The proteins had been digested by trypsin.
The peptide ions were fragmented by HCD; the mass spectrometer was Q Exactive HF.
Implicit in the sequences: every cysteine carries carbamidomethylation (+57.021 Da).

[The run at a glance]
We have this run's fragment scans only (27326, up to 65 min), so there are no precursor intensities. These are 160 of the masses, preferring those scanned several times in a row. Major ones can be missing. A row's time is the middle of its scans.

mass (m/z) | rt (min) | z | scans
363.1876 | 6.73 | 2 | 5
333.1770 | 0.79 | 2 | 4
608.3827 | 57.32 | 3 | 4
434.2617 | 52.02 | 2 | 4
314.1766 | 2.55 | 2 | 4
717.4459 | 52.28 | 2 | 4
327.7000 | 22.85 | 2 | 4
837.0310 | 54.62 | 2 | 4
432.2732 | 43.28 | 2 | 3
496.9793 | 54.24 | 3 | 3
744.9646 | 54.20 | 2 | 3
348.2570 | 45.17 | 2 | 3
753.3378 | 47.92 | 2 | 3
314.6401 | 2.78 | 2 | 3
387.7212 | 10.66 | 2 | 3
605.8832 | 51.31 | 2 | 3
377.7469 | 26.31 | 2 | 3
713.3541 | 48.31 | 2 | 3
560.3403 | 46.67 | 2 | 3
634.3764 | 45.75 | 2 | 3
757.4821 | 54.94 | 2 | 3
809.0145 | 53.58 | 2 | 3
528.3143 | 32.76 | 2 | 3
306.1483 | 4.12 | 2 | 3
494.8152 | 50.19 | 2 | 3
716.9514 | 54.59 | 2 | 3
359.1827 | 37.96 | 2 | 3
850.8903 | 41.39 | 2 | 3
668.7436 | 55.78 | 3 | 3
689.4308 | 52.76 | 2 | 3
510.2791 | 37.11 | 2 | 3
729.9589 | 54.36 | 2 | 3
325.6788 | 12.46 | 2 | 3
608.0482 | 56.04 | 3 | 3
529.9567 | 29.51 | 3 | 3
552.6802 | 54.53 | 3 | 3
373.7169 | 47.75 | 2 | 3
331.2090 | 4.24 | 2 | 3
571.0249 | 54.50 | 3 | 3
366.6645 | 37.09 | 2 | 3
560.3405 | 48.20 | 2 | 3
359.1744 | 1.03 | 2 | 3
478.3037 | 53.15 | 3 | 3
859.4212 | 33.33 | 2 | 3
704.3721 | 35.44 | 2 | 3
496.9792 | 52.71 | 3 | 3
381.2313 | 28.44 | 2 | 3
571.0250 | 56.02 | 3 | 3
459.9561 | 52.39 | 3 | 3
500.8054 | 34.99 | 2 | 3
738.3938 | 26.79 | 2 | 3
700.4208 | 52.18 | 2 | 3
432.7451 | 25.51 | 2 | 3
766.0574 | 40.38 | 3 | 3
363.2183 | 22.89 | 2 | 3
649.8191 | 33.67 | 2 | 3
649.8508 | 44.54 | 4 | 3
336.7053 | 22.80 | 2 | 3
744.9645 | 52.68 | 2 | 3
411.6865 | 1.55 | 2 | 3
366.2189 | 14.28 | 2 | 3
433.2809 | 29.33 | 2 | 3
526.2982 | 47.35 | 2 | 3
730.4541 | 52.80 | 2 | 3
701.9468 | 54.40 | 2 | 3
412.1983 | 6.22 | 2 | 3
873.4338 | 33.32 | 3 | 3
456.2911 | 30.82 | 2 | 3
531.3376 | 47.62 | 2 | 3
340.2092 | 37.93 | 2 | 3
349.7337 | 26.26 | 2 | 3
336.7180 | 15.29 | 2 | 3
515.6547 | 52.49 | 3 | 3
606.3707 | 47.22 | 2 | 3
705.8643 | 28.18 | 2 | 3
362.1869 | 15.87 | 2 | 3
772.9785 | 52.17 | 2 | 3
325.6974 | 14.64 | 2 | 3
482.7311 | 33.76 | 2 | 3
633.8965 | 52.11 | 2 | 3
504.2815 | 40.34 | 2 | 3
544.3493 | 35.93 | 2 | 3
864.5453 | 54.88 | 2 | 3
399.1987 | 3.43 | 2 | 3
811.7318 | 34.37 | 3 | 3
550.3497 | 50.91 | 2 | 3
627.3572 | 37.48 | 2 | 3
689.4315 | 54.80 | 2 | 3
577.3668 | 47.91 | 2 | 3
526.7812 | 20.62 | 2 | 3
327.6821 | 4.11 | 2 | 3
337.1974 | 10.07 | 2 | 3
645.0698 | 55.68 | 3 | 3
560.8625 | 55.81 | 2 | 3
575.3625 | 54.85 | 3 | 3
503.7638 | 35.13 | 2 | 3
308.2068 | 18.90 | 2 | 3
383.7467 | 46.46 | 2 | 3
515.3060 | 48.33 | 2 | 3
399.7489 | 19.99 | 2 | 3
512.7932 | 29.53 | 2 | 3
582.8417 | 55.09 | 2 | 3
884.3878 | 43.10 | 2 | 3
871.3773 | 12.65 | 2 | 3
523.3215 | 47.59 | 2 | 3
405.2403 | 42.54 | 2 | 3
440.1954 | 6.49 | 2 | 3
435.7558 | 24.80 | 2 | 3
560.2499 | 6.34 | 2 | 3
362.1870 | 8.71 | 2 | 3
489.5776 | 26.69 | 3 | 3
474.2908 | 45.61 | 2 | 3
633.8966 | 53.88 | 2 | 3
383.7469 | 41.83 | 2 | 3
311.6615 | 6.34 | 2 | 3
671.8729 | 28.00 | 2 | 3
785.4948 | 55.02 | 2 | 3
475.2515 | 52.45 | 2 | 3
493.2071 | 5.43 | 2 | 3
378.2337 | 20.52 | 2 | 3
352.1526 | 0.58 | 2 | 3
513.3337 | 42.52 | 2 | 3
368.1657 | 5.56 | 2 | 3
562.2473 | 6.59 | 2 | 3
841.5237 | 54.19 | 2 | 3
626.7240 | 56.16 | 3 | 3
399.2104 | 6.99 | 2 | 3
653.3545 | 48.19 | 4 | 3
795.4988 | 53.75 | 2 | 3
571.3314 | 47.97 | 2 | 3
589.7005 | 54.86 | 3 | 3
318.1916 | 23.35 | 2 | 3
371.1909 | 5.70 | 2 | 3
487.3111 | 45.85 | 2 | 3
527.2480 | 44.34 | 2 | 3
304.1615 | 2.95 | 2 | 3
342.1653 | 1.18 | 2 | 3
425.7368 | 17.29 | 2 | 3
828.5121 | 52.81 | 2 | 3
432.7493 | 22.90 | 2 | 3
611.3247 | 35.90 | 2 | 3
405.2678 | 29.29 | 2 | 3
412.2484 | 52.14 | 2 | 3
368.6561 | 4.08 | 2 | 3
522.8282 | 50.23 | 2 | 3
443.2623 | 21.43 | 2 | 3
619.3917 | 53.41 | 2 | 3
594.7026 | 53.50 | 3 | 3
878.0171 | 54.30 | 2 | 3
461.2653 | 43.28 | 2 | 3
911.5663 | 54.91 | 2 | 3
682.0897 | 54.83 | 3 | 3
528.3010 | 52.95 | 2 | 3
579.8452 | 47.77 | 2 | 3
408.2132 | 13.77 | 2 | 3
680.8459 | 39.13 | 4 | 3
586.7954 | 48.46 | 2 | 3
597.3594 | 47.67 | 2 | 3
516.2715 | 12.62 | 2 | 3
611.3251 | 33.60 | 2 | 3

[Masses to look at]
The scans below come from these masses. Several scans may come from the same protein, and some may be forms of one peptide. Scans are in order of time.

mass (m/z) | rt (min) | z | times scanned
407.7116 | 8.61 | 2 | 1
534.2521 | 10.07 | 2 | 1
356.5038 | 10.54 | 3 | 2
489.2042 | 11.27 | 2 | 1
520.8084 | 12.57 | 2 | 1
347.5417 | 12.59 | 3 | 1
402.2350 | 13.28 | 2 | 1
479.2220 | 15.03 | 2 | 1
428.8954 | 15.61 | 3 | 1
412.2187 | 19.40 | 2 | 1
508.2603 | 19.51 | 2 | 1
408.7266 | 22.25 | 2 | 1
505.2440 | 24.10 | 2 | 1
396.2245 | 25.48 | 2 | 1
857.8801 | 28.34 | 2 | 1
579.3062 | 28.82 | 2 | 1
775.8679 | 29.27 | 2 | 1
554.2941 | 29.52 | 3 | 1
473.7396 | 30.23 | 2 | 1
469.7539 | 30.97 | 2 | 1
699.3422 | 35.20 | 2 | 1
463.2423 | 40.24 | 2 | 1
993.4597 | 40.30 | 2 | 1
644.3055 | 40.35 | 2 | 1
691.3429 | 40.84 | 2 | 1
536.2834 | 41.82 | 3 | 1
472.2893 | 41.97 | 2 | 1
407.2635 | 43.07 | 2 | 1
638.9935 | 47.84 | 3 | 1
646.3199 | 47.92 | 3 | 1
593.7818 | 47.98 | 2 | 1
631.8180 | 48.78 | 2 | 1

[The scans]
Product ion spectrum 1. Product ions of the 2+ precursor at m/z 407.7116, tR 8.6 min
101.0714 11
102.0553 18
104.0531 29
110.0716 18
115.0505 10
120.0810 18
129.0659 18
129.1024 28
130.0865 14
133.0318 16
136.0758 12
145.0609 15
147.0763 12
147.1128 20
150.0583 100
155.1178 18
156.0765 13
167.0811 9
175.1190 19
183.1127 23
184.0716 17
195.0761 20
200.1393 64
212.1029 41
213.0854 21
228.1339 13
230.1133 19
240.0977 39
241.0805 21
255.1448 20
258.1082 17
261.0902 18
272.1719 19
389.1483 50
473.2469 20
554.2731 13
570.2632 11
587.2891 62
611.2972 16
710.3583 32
Match: NLNSNPR
Probability correct: 95%
Alternative assignments: -
Peak annotations: y1 = 175.1190 | a2 = 200.1393 | b2 = 228.1339 | y2-17 = 255.1448 | y2 = 272.1719 | y4 = 473.2469 | y5-17 = 570.2632 | y5 = 587.2891

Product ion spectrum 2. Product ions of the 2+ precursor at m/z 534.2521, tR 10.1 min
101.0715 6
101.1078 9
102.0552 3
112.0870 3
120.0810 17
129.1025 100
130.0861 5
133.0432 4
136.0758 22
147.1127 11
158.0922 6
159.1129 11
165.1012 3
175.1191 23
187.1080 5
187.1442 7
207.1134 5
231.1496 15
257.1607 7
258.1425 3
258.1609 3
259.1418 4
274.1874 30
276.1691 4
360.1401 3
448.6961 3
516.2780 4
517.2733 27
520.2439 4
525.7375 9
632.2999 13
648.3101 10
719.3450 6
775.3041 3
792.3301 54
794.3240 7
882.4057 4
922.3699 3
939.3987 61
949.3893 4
Match: KFCDNEVR
Probability correct: 99%
Alternative assignments: -
Peak annotations: a1 = 101.1078 | imm. E = 102.0552 | imm. R-17 = 112.0870 | imm. F = 120.0810 | imm. C(cam) = 133.0432 | y1-17 = 158.0922 | y1 = 175.1191 | y2-17 = 257.1607 | b2-18 = 258.1609 | y4^2 = 259.1418 | y2 = 274.1874 | b2 = 276.1691 | y4 = 517.2733 | parent-17^2 = 525.7375 | y5 = 632.2999 | y6-17 = 775.3041 | y6 = 792.3301 | y7-17 = 922.3699 | y7 = 939.3987

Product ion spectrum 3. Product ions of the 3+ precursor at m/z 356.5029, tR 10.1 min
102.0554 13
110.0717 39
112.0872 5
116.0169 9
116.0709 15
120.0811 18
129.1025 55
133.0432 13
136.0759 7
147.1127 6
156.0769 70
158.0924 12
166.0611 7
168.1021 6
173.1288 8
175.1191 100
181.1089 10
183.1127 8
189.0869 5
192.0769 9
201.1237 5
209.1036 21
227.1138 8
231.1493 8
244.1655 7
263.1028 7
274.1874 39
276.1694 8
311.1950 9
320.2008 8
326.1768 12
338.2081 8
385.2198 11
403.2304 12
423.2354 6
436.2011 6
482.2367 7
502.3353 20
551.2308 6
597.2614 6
Same neutral mass as scan 2, at another charge and at about the same time. Shared peaks include scan 2's b2, y1 and y2.
Match: KFCDNEVR
Probability correct: 99%
Alternative assignments: -
Peak annotations: imm. E = 102.0554 | imm. R-17 = 112.0872 | imm. F = 120.0811 | imm. C(cam) = 133.0432 | y1-17 = 158.0924 | y1 = 175.1191 | y2 = 274.1874 | b2 = 276.1694 | y3-18 = 385.2198 | y3 = 403.2304 | b3 = 436.2011 | b4 = 551.2308

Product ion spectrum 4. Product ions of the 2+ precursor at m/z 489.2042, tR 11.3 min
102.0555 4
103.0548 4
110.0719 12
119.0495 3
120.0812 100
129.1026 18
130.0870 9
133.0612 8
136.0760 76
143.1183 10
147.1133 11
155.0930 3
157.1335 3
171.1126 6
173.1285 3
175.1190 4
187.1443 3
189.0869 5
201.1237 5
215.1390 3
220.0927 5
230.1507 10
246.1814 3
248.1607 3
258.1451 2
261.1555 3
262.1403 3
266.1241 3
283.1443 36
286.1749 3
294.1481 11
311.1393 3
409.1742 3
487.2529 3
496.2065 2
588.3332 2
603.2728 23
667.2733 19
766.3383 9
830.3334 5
Match: FYGNSDM[Oxidation]K
Probability correct: 99%
Alternative assignments: -
Peak annotations: imm. F = 120.0812 | y1-18 = 129.1026 | y1-17 = 130.0870 | imm. Y = 136.0760 | y1 = 147.1133 | y2-64 = 230.1507 | a2 = 283.1443 | y2 = 294.1481 | b2 = 311.1393 | y3 = 409.1742 | y4 = 496.2065 | y6-64 = 603.2728 | y6 = 667.2733 | y7-64 = 766.3383 | y7 = 830.3334

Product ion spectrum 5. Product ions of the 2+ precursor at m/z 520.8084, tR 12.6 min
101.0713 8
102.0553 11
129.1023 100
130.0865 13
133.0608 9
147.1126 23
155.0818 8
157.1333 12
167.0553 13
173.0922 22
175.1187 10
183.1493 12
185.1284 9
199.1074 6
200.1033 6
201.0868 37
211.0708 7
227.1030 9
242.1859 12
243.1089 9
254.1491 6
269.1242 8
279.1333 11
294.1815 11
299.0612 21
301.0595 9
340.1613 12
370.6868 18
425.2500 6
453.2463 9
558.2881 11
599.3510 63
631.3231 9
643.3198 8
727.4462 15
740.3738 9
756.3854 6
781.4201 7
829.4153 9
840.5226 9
Match: AEIKPGNALK
Probability correct: 99%
Alternative assignments: -
Peak annotations: imm. E = 102.0553 | y1-18 = 129.1023 | y1-17 = 130.0865 | y1 = 147.1126 | a2 = 173.0922 | b2 = 201.0868 | y2-18 = 242.1859 | int GNA = 243.1089 | int PGN = 269.1242 | int PGNA = 340.1613 | int PGNAL = 453.2463 | y6 = 599.3510 | y7 = 727.4462 | b8 = 781.4201 | y8 = 840.5226

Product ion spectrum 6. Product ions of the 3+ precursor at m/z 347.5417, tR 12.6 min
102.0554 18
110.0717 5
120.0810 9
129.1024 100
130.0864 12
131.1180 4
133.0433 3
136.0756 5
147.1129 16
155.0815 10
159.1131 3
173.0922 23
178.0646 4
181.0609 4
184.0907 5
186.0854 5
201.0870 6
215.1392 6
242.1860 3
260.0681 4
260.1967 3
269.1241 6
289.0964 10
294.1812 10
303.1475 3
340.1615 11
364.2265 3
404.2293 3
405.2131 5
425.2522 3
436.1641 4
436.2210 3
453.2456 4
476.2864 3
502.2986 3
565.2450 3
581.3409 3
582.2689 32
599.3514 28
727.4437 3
Same neutral mass as scan 5, at another charge and at about the same time. The peaks in common include that scan's b2, y1, y6 and y7.
Match: AEIKPGNALK
Probability correct: 99%
Alternative assignments: -
Peak annotations: imm. E = 102.0554 | y1-18 = 129.1024 | y1-17 = 130.0864 | y1 = 147.1129 | a2 = 173.0922 | b2 = 201.0870 | y2-18 = 242.1860 | y2 = 260.1967 | int PGN = 269.1241 | int PGNA = 340.1615 | y7^2 = 364.2265 | int PGNAL = 453.2456 | y9-18^2 = 476.2864 | y5 = 502.2986 | y6 = 599.3514 | y7 = 727.4437

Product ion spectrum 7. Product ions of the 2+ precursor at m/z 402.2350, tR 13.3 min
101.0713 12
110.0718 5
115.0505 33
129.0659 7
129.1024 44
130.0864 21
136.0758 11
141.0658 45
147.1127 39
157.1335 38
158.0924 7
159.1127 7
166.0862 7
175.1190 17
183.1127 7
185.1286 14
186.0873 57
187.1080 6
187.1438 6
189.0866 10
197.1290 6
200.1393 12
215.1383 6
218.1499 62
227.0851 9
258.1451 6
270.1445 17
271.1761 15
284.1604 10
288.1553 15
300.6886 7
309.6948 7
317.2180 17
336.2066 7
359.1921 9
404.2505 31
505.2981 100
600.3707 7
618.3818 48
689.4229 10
Match: GGALTSVAK
Probability correct: 99%
Alternative assignments: -
Peak annotations: int GA-28 = 101.0713 | b2 = 115.0505 | int GA = 129.0659 | y1-18 = 129.1024 | y1-17 = 130.0864 | y1 = 147.1127 | int AL-28 = 157.1335 | a3 = 158.0924 | int SV-28 = 159.1127 | int AL = 185.1286 | b3 = 186.0873 | int SV = 187.1080 | int LT-28 = 187.1438 | int TS = 189.0866 | int LT-18 = 197.1290 | y2-18 = 200.1393 | int LT = 215.1383 | y2 = 218.1499 | int SVA = 258.1451 | int TSV-18 = 270.1445 | int TSV = 288.1553 | y6-18^2 = 300.6886 | y6^2 = 309.6948 | y3 = 317.2180 | y7-18^2 = 336.2066 | int TSVA = 359.1921 | y4 = 404.2505 | y5 = 505.2981 | y6-18 = 600.3707 | y6 = 618.3818 | y7 = 689.4229

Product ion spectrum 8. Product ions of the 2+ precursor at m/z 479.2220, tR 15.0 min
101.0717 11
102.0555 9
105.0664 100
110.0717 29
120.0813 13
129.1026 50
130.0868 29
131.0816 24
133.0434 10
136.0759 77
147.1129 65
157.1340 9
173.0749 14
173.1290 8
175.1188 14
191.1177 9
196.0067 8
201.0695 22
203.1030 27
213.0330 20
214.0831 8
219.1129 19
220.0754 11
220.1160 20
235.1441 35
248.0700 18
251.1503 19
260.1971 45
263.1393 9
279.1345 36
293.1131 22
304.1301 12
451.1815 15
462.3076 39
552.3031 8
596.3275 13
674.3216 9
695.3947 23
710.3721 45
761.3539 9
Match: SCGTYEIK
Probability correct: 98%
Alternative assignments: -
Peak annotations: imm. E = 102.0555 | y1-18 = 129.1026 | y1-17 = 130.0868 | imm. C(cam) = 133.0434 | imm. Y = 136.0759 | y1 = 147.1129 | a2 = 220.0754 | b2 = 248.0700 | y2 = 260.1971 | int GTYE = 451.1815 | y4 = 552.3031 | y6 = 710.3721

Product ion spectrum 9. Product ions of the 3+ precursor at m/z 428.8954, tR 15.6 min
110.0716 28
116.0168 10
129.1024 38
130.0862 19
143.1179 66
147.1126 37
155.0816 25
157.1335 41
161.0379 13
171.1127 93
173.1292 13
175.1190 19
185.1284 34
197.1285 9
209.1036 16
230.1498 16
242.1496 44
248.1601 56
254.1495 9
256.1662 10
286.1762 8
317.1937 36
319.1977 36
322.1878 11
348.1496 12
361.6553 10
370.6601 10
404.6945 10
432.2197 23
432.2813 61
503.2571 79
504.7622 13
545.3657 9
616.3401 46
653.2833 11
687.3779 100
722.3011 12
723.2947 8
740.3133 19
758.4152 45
Match: IAHGCNSILATK
Probability correct: 99%
Alternative assignments: -
Peak annotations: imm. H = 110.0716 | y1-18 = 129.1024 | y1-17 = 130.0862 | y1 = 147.1126 | a2 = 157.1335 | b2 = 185.1284 | y2-18 = 230.1498 | y2 = 248.1601 | int LAT = 286.1762 | y3 = 319.1977 | b3 = 322.1878 | b7-18^2 = 361.6553 | b7^2 = 370.6601 | y4 = 432.2813 | y5 = 545.3657 | b6 = 653.2833 | b7-18 = 722.3011 | b7-17 = 723.2947 | b7 = 740.3133

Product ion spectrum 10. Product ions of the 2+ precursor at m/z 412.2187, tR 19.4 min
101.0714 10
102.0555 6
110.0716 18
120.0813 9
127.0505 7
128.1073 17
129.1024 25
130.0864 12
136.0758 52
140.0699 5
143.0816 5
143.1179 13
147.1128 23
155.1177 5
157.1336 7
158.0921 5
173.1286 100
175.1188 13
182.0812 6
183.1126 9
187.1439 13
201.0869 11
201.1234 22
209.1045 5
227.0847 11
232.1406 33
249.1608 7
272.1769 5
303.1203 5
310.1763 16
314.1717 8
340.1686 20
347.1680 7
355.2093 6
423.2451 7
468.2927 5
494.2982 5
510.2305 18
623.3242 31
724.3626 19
Match: VTLYDGR
Probability correct: 99%
Alternative assignments: -
Peak annotations: imm. Y = 136.0758 | y1-17 = 158.0921 | a2 = 173.1286 | y1 = 175.1188 | b2-18 = 183.1126 | b2 = 201.1234 | y2 = 232.1406 | y3 = 347.1680 | y4 = 510.2305 | y6 = 724.3626

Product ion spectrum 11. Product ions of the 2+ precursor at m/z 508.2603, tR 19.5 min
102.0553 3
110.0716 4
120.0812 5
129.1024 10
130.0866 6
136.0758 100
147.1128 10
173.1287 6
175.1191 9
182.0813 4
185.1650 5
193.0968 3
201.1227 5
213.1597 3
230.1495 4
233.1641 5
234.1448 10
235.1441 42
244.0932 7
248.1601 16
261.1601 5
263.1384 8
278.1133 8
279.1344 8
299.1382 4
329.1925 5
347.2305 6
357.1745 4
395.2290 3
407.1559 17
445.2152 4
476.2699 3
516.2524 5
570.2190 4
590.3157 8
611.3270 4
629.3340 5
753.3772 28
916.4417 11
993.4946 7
Match: VYYNEISK
Probability correct: 99%
Alternative assignments: -
Peak annotations: imm. E = 102.0553 | y1-18 = 129.1024 | y1-17 = 130.0866 | imm. Y = 136.0758 | y1 = 147.1128 | int IS-28 = 173.1287 | int IS = 201.1227 | y2 = 234.1448 | a2 = 235.1441 | int NE = 244.0932 | b2 = 263.1384 | int YN = 278.1133 | y3 = 347.2305 | int NEI = 357.1745 | int YNE = 407.1559 | y4 = 476.2699 | int YYNE = 570.2190 | y5 = 590.3157 | y6 = 753.3772 | y7 = 916.4417

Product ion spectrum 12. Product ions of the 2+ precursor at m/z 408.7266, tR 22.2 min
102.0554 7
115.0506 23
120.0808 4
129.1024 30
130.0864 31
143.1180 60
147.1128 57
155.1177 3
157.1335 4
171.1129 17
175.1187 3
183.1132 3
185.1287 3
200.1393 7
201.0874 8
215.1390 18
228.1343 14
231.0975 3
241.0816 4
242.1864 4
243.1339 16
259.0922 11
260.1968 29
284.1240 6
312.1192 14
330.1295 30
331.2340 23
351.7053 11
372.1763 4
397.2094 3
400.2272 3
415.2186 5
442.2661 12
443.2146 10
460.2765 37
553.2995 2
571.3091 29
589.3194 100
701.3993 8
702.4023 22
Match: GGLEEALK
Probability correct: 99%
Alternative assignments: -
Peak annotations: imm. E = 102.0554 | b2 = 115.0506 | y1-18 = 129.1024 | y1-17 = 130.0864 | int GL-28 = 143.1180 | y1 = 147.1128 | int AL-28 = 157.1335 | int GL = 171.1129 | int AL = 185.1287 | a3 = 200.1393 | int EA = 201.0874 | int LE-28 = 215.1390 | b3 = 228.1343 | int EE-28 = 231.0975 | int EE-18 = 241.0816 | y2-18 = 242.1864 | int LE = 243.1339 | int EE = 259.0922 | y2 = 260.1968 | int EEA-18 = 312.1192 | int EEA = 330.1295 | y3 = 331.2340 | y6^2 = 351.7053 | int LEE = 372.1763 | y4-18 = 442.2661 | int LEEA = 443.2146 | y4 = 460.2765 | y5-18 = 571.3091 | y5 = 589.3194 | y6 = 702.4023

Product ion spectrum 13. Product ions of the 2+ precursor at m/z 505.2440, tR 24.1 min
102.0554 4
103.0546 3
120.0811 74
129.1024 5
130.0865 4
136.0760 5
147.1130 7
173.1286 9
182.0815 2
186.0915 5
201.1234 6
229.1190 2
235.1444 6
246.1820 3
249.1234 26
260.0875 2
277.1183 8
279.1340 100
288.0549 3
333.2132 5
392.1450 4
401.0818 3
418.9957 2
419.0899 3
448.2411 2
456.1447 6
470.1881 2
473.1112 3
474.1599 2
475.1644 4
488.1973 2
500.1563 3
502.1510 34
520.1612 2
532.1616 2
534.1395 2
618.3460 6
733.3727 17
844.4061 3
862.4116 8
Match: FEDLGDSVK
Probability correct: 99%
Alternative assignments: -
Peak annotations: imm. E = 102.0554 | imm. F = 120.0811 | y1-18 = 129.1024 | y1-17 = 130.0865 | y1 = 147.1130 | int DL-28 = 201.1234 | int DL = 229.1190 | y2 = 246.1820 | a2 = 249.1234 | int GDS = 260.0875 | b2 = 277.1183 | y3 = 333.2132 | b3 = 392.1450 | y4 = 448.2411 | y6 = 618.3460 | y7 = 733.3727 | y8-18 = 844.4061 | y8 = 862.4116

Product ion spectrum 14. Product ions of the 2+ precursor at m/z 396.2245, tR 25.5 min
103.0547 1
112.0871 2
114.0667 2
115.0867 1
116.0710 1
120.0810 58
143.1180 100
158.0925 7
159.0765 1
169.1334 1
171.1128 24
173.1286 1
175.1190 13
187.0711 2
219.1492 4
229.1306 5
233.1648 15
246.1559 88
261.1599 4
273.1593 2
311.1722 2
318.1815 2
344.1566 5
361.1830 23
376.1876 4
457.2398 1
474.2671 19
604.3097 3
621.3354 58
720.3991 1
Match: AVFLDAR
Probability correct: 99%
Alternative assignments: -
Peak annotations: imm. R-17 = 112.0871 | imm. F = 120.0810 | a2 = 143.1180 | y1-17 = 158.0925 | int DA-28 = 159.0765 | b2 = 171.1128 | y1 = 175.1190 | int DA = 187.0711 | y2-17 = 229.1306 | int FL-28 = 233.1648 | y2 = 246.1559 | int FL = 261.1599 | y5^2 = 311.1722 | b3 = 318.1815 | y3-17 = 344.1566 | y3 = 361.1830 | int FLD = 376.1876 | y4-17 = 457.2398 | y4 = 474.2671 | y5-17 = 604.3097 | y5 = 621.3354 | y6 = 720.3991

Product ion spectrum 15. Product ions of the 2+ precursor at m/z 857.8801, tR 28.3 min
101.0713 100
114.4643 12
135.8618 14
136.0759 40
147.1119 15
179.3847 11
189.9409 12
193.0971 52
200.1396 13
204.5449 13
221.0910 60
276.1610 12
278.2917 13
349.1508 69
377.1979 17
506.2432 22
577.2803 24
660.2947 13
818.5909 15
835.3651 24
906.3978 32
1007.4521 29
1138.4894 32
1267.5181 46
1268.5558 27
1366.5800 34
Match: GYQVEMTAEEAETEK
Probability correct: 99%
Alternative assignments: -
Peak annotations: imm. Q = 101.0713 | imm. Y = 136.0759 | y1 = 147.1119 | a2 = 193.0971 | b2 = 221.0910 | b3 = 349.1508 | y3 = 377.1979 | y4 = 506.2432 | y5 = 577.2803 | y7 = 835.3651 | y8 = 906.3978 | y9 = 1007.4521 | b10 = 1138.4894 | y11 = 1267.5181 | y12 = 1366.5800

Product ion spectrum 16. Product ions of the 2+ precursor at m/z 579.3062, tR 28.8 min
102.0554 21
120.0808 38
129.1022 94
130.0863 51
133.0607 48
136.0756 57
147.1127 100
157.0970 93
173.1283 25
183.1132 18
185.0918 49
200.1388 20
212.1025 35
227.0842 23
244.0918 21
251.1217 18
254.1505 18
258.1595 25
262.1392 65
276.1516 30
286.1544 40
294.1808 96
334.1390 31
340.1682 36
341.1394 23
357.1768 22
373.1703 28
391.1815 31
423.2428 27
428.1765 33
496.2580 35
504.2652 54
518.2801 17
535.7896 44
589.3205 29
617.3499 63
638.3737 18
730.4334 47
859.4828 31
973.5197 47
Match: SPNEILLEDK
Probability correct: 99%
Alternative assignments: -
Peak annotations: imm. E = 102.0554 | y1-18 = 129.1022 | y1-17 = 130.0863 | y1 = 147.1127 | a2 = 157.0970 | b2 = 185.0918 | int PN = 212.1025 | int NE = 244.0918 | y2 = 262.1392 | int NEI = 357.1768 | y3-18 = 373.1703 | y3 = 391.1815 | b4 = 428.1765 | y4 = 504.2652 | y9^2 = 535.7896 | y5 = 617.3499 | y6 = 730.4334 | y7 = 859.4828 | y8 = 973.5197

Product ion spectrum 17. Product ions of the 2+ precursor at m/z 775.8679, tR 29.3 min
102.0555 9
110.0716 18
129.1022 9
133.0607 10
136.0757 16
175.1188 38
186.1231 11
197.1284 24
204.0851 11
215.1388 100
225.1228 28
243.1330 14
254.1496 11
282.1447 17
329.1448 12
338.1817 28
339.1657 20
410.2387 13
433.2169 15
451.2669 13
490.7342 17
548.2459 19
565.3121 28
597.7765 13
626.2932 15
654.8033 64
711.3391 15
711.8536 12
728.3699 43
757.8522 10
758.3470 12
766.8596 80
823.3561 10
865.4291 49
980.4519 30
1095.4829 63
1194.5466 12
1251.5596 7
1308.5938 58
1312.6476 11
Match: ELGGVDDHYNLYR
Probability correct: 99%
Alternative assignments: -
Peak annotations: a1 = 102.0555 | imm. H = 110.0716 | imm. Y = 136.0757 | y1 = 175.1188 | a2 = 215.1388 | b2-18 = 225.1228 | b2 = 243.1330 | b3-18 = 282.1447 | int GGVD = 329.1448 | y2 = 338.1817 | b4-18 = 339.1657 | y6^2 = 433.2169 | y3 = 451.2669 | y7^2 = 490.7342 | y8^2 = 548.2459 | y4 = 565.3121 | y9^2 = 597.7765 | y10^2 = 626.2932 | y11^2 = 654.8033 | y12^2 = 711.3391 | y5 = 728.3699 | parent-18^2 = 766.8596 | b8 = 823.3561 | y6 = 865.4291 | y7 = 980.4519 | y8 = 1095.4829 | y9 = 1194.5466 | y10 = 1251.5596 | y11 = 1308.5938

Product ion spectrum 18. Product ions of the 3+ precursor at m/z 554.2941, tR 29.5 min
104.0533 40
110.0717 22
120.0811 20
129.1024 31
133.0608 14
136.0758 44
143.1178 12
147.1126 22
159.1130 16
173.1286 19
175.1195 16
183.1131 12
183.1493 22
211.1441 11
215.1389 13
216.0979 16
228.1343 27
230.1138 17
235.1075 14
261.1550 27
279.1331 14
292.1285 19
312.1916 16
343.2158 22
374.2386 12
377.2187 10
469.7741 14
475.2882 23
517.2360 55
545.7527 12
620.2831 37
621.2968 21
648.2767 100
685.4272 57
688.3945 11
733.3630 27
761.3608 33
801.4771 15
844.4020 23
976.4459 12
Match: RSESGMITNPITLNK
Probability correct: 99%
Alternative assignments: -
Peak annotations: imm. M = 104.0533 | y1-18 = 129.1024 | y1 = 147.1126 | int PI-28 = 183.1493 | int PI = 211.1441 | int IT = 215.1389 | int TN = 216.0979 | int LN = 228.1343 | y2 = 261.1550 | int PIT = 312.1916 | y6^2 = 343.2158 | y3 = 374.2386 | y4 = 475.2882 | b5 = 517.2360 | a6 = 620.2831 | b6 = 648.2767 | y6 = 685.4272 | a7 = 733.3630 | b7 = 761.3608 | b8-18 = 844.4020 | b9 = 976.4459

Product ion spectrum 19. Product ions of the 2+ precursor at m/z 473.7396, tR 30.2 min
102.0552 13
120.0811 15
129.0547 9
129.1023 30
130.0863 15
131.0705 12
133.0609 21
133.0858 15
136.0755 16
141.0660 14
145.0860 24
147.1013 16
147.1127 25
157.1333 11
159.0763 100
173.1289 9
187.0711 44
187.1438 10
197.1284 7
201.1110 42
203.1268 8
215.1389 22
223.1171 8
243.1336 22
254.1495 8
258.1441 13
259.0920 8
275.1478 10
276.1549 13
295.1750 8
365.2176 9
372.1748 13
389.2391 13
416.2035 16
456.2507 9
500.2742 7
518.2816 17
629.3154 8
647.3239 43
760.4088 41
Match: DALEELEK
Probability correct: 99%
Alternative assignments: -
Peak annotations: imm. E = 102.0552 | y1-18 = 129.1023 | y1-17 = 130.0863 | y1 = 147.1127 | a2 = 159.0763 | b2 = 187.0711 | int LE-28 = 215.1389 | int LE = 243.1336 | y2-18 = 258.1441 | int EE = 259.0920 | y2 = 276.1549 | int LEE = 372.1748 | y3 = 389.2391 | y4-18 = 500.2742 | y4 = 518.2816 | y5-18 = 629.3154 | y5 = 647.3239 | y6 = 760.4088

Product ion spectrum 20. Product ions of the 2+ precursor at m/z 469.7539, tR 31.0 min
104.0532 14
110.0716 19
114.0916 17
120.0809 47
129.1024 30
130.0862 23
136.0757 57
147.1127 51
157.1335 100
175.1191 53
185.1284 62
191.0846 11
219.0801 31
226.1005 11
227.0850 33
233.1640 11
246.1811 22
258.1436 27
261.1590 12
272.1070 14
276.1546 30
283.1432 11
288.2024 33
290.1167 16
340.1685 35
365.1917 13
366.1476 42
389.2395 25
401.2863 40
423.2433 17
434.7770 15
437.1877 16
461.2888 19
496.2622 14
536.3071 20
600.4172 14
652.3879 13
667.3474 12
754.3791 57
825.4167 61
Match: IASMFIEK
Probability correct: 99%
Alternative assignments: -
Peak annotations: imm. M = 104.0532 | imm. F = 120.0809 | y1-18 = 129.1024 | y1-17 = 130.0862 | y1 = 147.1127 | a2 = 157.1335 | b2 = 185.1284 | int SM-28 = 191.0846 | int SM = 219.0801 | int FI-28 = 233.1640 | y2-18 = 258.1436 | int FI = 261.1590 | int ASM-18 = 272.1070 | y2 = 276.1546 | int ASM = 290.1167 | int SMF = 366.1476 | y3 = 389.2395 | int ASMF = 437.1877 | y4 = 536.3071 | y5 = 667.3474 | y6 = 754.3791 | y7 = 825.4167

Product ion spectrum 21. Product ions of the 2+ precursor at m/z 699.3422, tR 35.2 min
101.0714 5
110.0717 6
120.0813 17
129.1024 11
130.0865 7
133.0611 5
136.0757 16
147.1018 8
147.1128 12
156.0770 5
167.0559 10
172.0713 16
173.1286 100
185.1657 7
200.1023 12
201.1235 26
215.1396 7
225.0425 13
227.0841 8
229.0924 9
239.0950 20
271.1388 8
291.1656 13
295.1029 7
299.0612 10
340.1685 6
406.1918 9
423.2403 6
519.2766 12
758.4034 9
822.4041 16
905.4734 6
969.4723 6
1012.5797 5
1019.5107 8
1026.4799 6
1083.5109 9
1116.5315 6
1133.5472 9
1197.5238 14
Match: SINGGFGM[Oxidation]VLDGSK
Probability correct: 99%
Alternative assignments: -
Peak annotations: imm. F = 120.0813 | y1-18 = 129.1024 | y1-17 = 130.0865 | y1 = 147.1128 | int NG = 172.0713 | a2 = 173.1286 | b2 = 201.1235 | int NGG = 229.0924 | y3 = 291.1656 | y4 = 406.1918 | y5 = 519.2766 | y8-64 = 758.4034 | y8 = 822.4041 | y9-64 = 905.4734 | y9 = 969.4723 | y11-64 = 1019.5107 | y10 = 1026.4799 | y11 = 1083.5109

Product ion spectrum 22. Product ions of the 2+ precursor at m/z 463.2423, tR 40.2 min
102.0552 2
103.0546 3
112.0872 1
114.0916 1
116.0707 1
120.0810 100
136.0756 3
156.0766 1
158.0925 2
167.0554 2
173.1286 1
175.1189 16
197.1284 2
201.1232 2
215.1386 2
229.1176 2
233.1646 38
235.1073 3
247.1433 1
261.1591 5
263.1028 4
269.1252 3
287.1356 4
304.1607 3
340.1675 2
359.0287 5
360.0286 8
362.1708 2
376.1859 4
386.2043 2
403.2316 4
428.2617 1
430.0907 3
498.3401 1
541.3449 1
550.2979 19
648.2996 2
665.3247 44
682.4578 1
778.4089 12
Match: FLDFVER
Probability correct: 99%
Alternative assignments: -
Peak annotations: imm. E = 102.0552 | imm. R-17 = 112.0872 | imm. F = 120.0810 | y1-17 = 158.0925 | y1 = 175.1189 | int LD-28 = 201.1232 | int LD = 229.1176 | a2 = 233.1646 | int DF-28 = 235.1073 | int FV = 247.1433 | b2 = 261.1591 | int DF = 263.1028 | y2-17 = 287.1356 | y2 = 304.1607 | int DFV = 362.1708 | b3 = 376.1859 | y3-17 = 386.2043 | y3 = 403.2316 | y4 = 550.2979 | y5-17 = 648.2996 | y5 = 665.3247 | y6 = 778.4089

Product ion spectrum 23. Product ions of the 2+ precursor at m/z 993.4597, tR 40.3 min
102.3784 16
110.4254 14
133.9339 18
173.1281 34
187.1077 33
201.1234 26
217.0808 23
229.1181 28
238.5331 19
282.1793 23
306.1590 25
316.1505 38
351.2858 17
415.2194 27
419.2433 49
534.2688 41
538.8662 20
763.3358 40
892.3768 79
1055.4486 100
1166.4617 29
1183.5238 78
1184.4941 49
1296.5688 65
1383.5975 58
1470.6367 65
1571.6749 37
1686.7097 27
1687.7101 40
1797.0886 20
Match: VSIDTSSLQYENDDIMR
Probability correct: 99%
Alternative assignments: -
Peak annotations: int SI-28 = 173.1281 | b2 = 187.1077 | int SI = 201.1234 | int DT = 217.0808 | int ID = 229.1181 | b3-18 = 282.1793 | y2 = 306.1590 | int SID = 316.1505 | b4 = 415.2194 | y3 = 419.2433 | y4 = 534.2688 | y6 = 763.3358 | y7 = 892.3768 | y8 = 1055.4486 | y9-17 = 1166.4617 | y9 = 1183.5238 | y10 = 1296.5688 | y11 = 1383.5975 | y12 = 1470.6367 | y13 = 1571.6749 | y14 = 1686.7097 | y14 iso1 = 1687.7101

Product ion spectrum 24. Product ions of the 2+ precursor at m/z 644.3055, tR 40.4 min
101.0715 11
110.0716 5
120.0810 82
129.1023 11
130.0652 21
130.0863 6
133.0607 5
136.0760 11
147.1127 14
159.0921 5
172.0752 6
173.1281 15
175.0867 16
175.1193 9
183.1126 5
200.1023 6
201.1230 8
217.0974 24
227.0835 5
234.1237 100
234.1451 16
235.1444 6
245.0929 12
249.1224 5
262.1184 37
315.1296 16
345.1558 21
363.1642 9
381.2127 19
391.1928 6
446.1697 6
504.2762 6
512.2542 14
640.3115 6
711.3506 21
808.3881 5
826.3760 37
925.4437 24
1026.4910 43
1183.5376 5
Match: NFTVDAQMFSK
Probability correct: 99%
Alternative assignments: -
Peak annotations: imm. Q = 101.0715 | imm. F = 120.0810 | y1-18 = 129.1023 | y1-17 = 130.0863 | y1 = 147.1127 | int TV-28 = 173.1281 | int TV-18 = 183.1126 | int AQ = 200.1023 | int TV = 201.1230 | a2 = 234.1237 | y2 = 234.1451 | b2-17 = 245.0929 | int FT = 249.1224 | b2 = 262.1184 | int DAQ = 315.1296 | b3-18 = 345.1558 | b3 = 363.1642 | y3 = 381.2127 | int DAQM = 446.1697 | y4 = 512.2542 | y5 = 640.3115 | y6 = 711.3506 | y7 = 826.3760 | y8 = 925.4437 | y9 = 1026.4910

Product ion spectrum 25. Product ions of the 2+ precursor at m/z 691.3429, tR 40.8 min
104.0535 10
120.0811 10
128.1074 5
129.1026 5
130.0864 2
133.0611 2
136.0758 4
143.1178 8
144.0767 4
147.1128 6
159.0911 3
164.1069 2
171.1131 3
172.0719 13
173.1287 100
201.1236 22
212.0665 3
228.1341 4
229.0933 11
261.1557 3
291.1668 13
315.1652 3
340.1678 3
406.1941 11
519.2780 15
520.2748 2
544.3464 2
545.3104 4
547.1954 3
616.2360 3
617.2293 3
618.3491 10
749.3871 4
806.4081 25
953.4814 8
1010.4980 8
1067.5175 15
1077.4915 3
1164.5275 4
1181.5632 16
Against scan 21, the neutral mass is about 16.00 Da lighter. Recurring here: that scan's b2, y1, y3, y4 and y5. Moved by the same mass: scan 21's y8 to 806.4081, y9 to 953.4814, y10 to 1010.4980, y11 to 1067.5175.
Match: SINGGFGMVLDGSK
Probability correct: 99%
Alternative assignments: -
Peak annotations: imm. M = 104.0535 | imm. F = 120.0811 | y1-18 = 129.1026 | y1-17 = 130.0864 | int NG-28 = 144.0767 | y1 = 147.1128 | int NG = 172.0719 | a2 = 173.1287 | b2 = 201.1236 | int IN = 228.1341 | int NGG = 229.0933 | y3 = 291.1668 | b3 = 315.1652 | y4 = 406.1941 | y5 = 519.2780 | y6 = 618.3491 | y7 = 749.3871 | y8 = 806.4081 | y9 = 953.4814 | y10 = 1010.4980 | y11 = 1067.5175 | y12-17 = 1164.5275 | y12 = 1181.5632

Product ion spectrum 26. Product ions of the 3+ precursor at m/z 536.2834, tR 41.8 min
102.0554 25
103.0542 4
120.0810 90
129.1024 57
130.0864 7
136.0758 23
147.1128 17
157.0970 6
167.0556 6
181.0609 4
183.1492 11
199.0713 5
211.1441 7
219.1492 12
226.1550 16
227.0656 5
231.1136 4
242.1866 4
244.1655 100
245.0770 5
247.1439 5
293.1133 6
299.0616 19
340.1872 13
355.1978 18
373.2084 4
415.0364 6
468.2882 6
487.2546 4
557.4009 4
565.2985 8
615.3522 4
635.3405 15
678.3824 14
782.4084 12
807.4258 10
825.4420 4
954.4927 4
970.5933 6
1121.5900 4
Match: EDIKPLEFVYEPK
Probability correct: 99%
Alternative assignments: -
Peak annotations: a1 = 102.0554 | imm. F = 120.0810 | y1-18 = 129.1024 | y1-17 = 130.0864 | imm. Y = 136.0758 | y1 = 147.1128 | int PL-28 = 183.1492 | int PL = 211.1441 | int FV-28 = 219.1492 | y2-18 = 226.1550 | b2-18 = 227.0656 | int IK = 242.1866 | y2 = 244.1655 | b2 = 245.0770 | int FV = 247.1439 | int YE = 293.1133 | b6-17^2 = 340.1872 | y3-18 = 355.1978 | y3 = 373.2084 | int PLEF = 487.2546 | b5-18 = 565.2985 | y5 = 635.3405 | b6-18 = 678.3824 | y6 = 782.4084 | b7-18 = 807.4258 | b7 = 825.4420 | b8-18 = 954.4927 | y9 = 1121.5900

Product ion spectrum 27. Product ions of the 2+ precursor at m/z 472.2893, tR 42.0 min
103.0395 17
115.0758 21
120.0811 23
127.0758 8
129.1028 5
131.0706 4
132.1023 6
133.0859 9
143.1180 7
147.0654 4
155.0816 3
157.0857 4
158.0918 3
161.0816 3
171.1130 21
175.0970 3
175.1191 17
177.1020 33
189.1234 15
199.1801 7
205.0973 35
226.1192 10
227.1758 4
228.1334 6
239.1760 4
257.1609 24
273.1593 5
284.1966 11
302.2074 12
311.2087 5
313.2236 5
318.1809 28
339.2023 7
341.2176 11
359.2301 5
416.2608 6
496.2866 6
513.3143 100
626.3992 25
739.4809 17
Match: GFILPGAIR
Probability correct: 99%
Alternative assignments: -
Peak annotations: imm. F = 120.0811 | int PG = 155.0816 | y1-17 = 158.0918 | y1 = 175.1191 | a2 = 177.1020 | int IL-28 = 199.1801 | b2 = 205.0973 | int PGA = 226.1192 | int IL = 227.1758 | y5^2 = 257.1609 | b3 = 318.1809 | int LPGA = 339.2023 | y4 = 416.2608 | y5-17 = 496.2866 | y5 = 513.3143 | y6 = 626.3992 | y7 = 739.4809

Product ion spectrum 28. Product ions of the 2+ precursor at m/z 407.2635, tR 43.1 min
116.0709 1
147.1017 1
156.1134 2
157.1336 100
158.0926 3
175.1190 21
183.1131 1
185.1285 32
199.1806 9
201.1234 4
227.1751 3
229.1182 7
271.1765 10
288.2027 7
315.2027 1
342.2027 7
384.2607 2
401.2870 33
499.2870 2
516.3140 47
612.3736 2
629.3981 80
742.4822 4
Match: ALLDIIR
Probability correct: 99%
Alternative assignments: -
Peak annotations: a2 = 157.1336 | y1-17 = 158.0926 | y1 = 175.1190 | b2 = 185.1285 | int LL-28 = 199.1806 | int LD-28 = 201.1234 | int LL = 227.1751 | int LD = 229.1182 | y2-17 = 271.1765 | y2 = 288.2027 | y5^2 = 315.2027 | int LLD = 342.2027 | y3-17 = 384.2607 | y3 = 401.2870 | y4-17 = 499.2870 | y4 = 516.3140 | y5-17 = 612.3736 | y5 = 629.3981 | y6 = 742.4822

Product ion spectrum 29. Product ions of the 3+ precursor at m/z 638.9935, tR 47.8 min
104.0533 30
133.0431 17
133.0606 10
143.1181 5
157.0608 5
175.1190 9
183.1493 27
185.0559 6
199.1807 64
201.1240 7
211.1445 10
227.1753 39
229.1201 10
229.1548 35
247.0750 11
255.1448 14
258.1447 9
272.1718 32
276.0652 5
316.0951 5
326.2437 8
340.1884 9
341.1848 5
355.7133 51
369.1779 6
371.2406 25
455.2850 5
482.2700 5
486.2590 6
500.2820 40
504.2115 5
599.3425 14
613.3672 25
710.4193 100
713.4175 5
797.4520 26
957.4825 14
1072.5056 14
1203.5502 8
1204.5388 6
Match: LIVESGLMDCSPIEVPR
Probability correct: 99%
Alternative assignments: -
Peak annotations: imm. M = 104.0533 | imm. C(cam) = 133.0431 | y1 = 175.1190 | int PI-28 = 183.1493 | a2 = 199.1807 | int VE-28 = 201.1240 | int PI = 211.1445 | b2 = 227.1753 | int VE = 229.1201 | int MD = 247.0750 | y2-17 = 255.1448 | int SGL = 258.1447 | y2 = 272.1718 | int DC = 276.0652 | b3 = 326.2437 | int PIE = 340.1884 | y6^2 = 355.7133 | y3 = 371.2406 | b4 = 455.2850 | y4-18 = 482.2700 | y4 = 500.2820 | b6 = 599.3425 | y5 = 613.3672 | y6 = 710.4193 | y7 = 797.4520 | y8 = 957.4825 | y9 = 1072.5056 | y10 = 1203.5502

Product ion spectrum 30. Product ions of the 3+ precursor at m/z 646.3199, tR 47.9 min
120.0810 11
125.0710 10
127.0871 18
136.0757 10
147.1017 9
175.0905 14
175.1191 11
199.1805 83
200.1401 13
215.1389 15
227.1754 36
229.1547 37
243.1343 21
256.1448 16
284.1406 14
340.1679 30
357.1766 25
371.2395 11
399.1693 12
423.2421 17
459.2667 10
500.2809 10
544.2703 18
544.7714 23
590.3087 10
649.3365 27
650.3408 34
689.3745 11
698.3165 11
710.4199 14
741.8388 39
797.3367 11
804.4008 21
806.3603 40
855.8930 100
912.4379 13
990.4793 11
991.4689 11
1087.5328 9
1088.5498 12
Compared with scan 29, the neutral mass is about 21.98 Da heavier. The peaks in common include that scan's b2, y1, y3, y4 and y6.
Match: LIVESGLMDCSPIEVPR with a sodium ion in place of a proton (+21.982 Da) (unlocalised)
Probability correct: 90%
Alternative assignments: -
Peak annotations: y1 = 175.1191 | a2 = 199.1805 | int IE-28 = 215.1389 | b2 = 227.1754 | int IE = 243.1343 | y3 = 371.2395 | y4 = 500.2809 | y12^2 = 698.3165 | y6 = 710.4199 | y13^2 = 741.8388 | y14^2 = 806.3603 | y15^2 = 855.8930 | y16^2 = 912.4379

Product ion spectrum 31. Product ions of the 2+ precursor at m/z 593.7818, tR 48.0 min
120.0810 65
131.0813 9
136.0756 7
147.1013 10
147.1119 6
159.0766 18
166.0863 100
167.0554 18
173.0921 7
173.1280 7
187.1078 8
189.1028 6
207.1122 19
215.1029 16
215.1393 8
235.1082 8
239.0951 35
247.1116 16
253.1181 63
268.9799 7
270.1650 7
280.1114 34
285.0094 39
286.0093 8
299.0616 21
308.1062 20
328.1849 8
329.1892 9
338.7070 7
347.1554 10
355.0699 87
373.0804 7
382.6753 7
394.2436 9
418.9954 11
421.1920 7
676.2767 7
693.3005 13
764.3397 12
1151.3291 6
Match: CFITNGAVASF
Probability correct: 99%
Alternative assignments: -
Peak annotations: imm. F = 120.0810 | int AS-28 = 131.0813 | int AS = 159.0766 | y1 = 166.0863 | int IT = 215.1393 | y2-18 = 235.1082 | y2 = 253.1181 | a2 = 280.1114 | b2 = 308.1062 | b3 = 421.1920 | b6-17 = 676.2767 | b6 = 693.3005 | b7 = 764.3397

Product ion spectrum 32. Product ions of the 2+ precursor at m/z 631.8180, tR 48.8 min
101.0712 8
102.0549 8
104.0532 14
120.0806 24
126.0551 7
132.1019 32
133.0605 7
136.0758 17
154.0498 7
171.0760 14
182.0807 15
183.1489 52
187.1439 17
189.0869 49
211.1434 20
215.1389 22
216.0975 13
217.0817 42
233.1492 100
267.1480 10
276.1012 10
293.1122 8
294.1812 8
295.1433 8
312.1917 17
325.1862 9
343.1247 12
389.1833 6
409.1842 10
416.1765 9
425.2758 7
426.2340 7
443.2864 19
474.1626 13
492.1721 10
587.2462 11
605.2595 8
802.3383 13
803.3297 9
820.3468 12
Match: SESGMITNPITL
Probability correct: 99%
Alternative assignments: -
Peak annotations: imm. E = 102.0549 | imm. M = 104.0532 | y1 = 132.1019 | int PI-28 = 183.1489 | a2 = 189.0869 | int PI = 211.1434 | y2-18 = 215.1389 | int TN = 216.0975 | b2 = 217.0817 | y2 = 233.1492 | int SGM = 276.1012 | int PIT-18 = 294.1812 | int PIT = 312.1917 | int NPI = 325.1862 | b4-18 = 343.1247 | int SGMI = 389.1833 | y4-18 = 425.2758 | int ITNP = 426.2340 | y4 = 443.2864 | b5-18 = 474.1626 | b5 = 492.1721 | b6-18 = 587.2462 | b6 = 605.2595 | b8-18 = 802.3383 | b8-17 = 803.3297 | b8 = 820.3468

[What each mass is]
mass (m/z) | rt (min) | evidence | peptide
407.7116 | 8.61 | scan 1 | NLNSNPR
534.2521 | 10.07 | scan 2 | KFCDNEVR
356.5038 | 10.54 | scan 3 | KFCDNEVR
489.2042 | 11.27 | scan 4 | FYGNSDM[Oxidation]K
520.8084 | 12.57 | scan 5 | AEIKPGNALK
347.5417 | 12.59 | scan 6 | AEIKPGNALK
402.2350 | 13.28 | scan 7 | GGALTSVAK
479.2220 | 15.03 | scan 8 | SCGTYEIK
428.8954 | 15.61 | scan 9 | IAHGCNSILATK
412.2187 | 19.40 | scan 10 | VTLYDGR
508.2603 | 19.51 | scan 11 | VYYNEISK
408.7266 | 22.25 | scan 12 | GGLEEALK
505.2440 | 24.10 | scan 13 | FEDLGDSVK
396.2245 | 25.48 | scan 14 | AVFLDAR
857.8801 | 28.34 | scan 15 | GYQVEMTAEEAETEK
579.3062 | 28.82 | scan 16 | SPNEILLEDK
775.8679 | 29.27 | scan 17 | ELGGVDDHYNLYR
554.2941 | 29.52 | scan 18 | RSESGMITNPITLNK
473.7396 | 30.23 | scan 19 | DALEELEK
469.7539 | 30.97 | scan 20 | IASMFIEK
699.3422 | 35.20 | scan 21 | SINGGFGM[Oxidation]VLDGSK
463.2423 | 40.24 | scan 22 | FLDFVER
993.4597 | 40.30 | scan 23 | VSIDTSSLQYENDDIMR
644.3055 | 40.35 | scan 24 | NFTVDAQMFSK
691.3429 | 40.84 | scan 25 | SINGGFGMVLDGSK
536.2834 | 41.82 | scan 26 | EDIKPLEFVYEPK
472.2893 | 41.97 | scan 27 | GFILPGAIR
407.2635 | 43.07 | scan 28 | ALLDIIR
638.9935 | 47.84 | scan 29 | LIVESGLMDCSPIEVPR
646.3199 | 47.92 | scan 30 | LIVESGLMDCSPIEVPR with a sodium ion in place of a proton (+21.982 Da); the site is not settled
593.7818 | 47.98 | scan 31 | CFITNGAVASF
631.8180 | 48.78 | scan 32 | SESGMITNPITL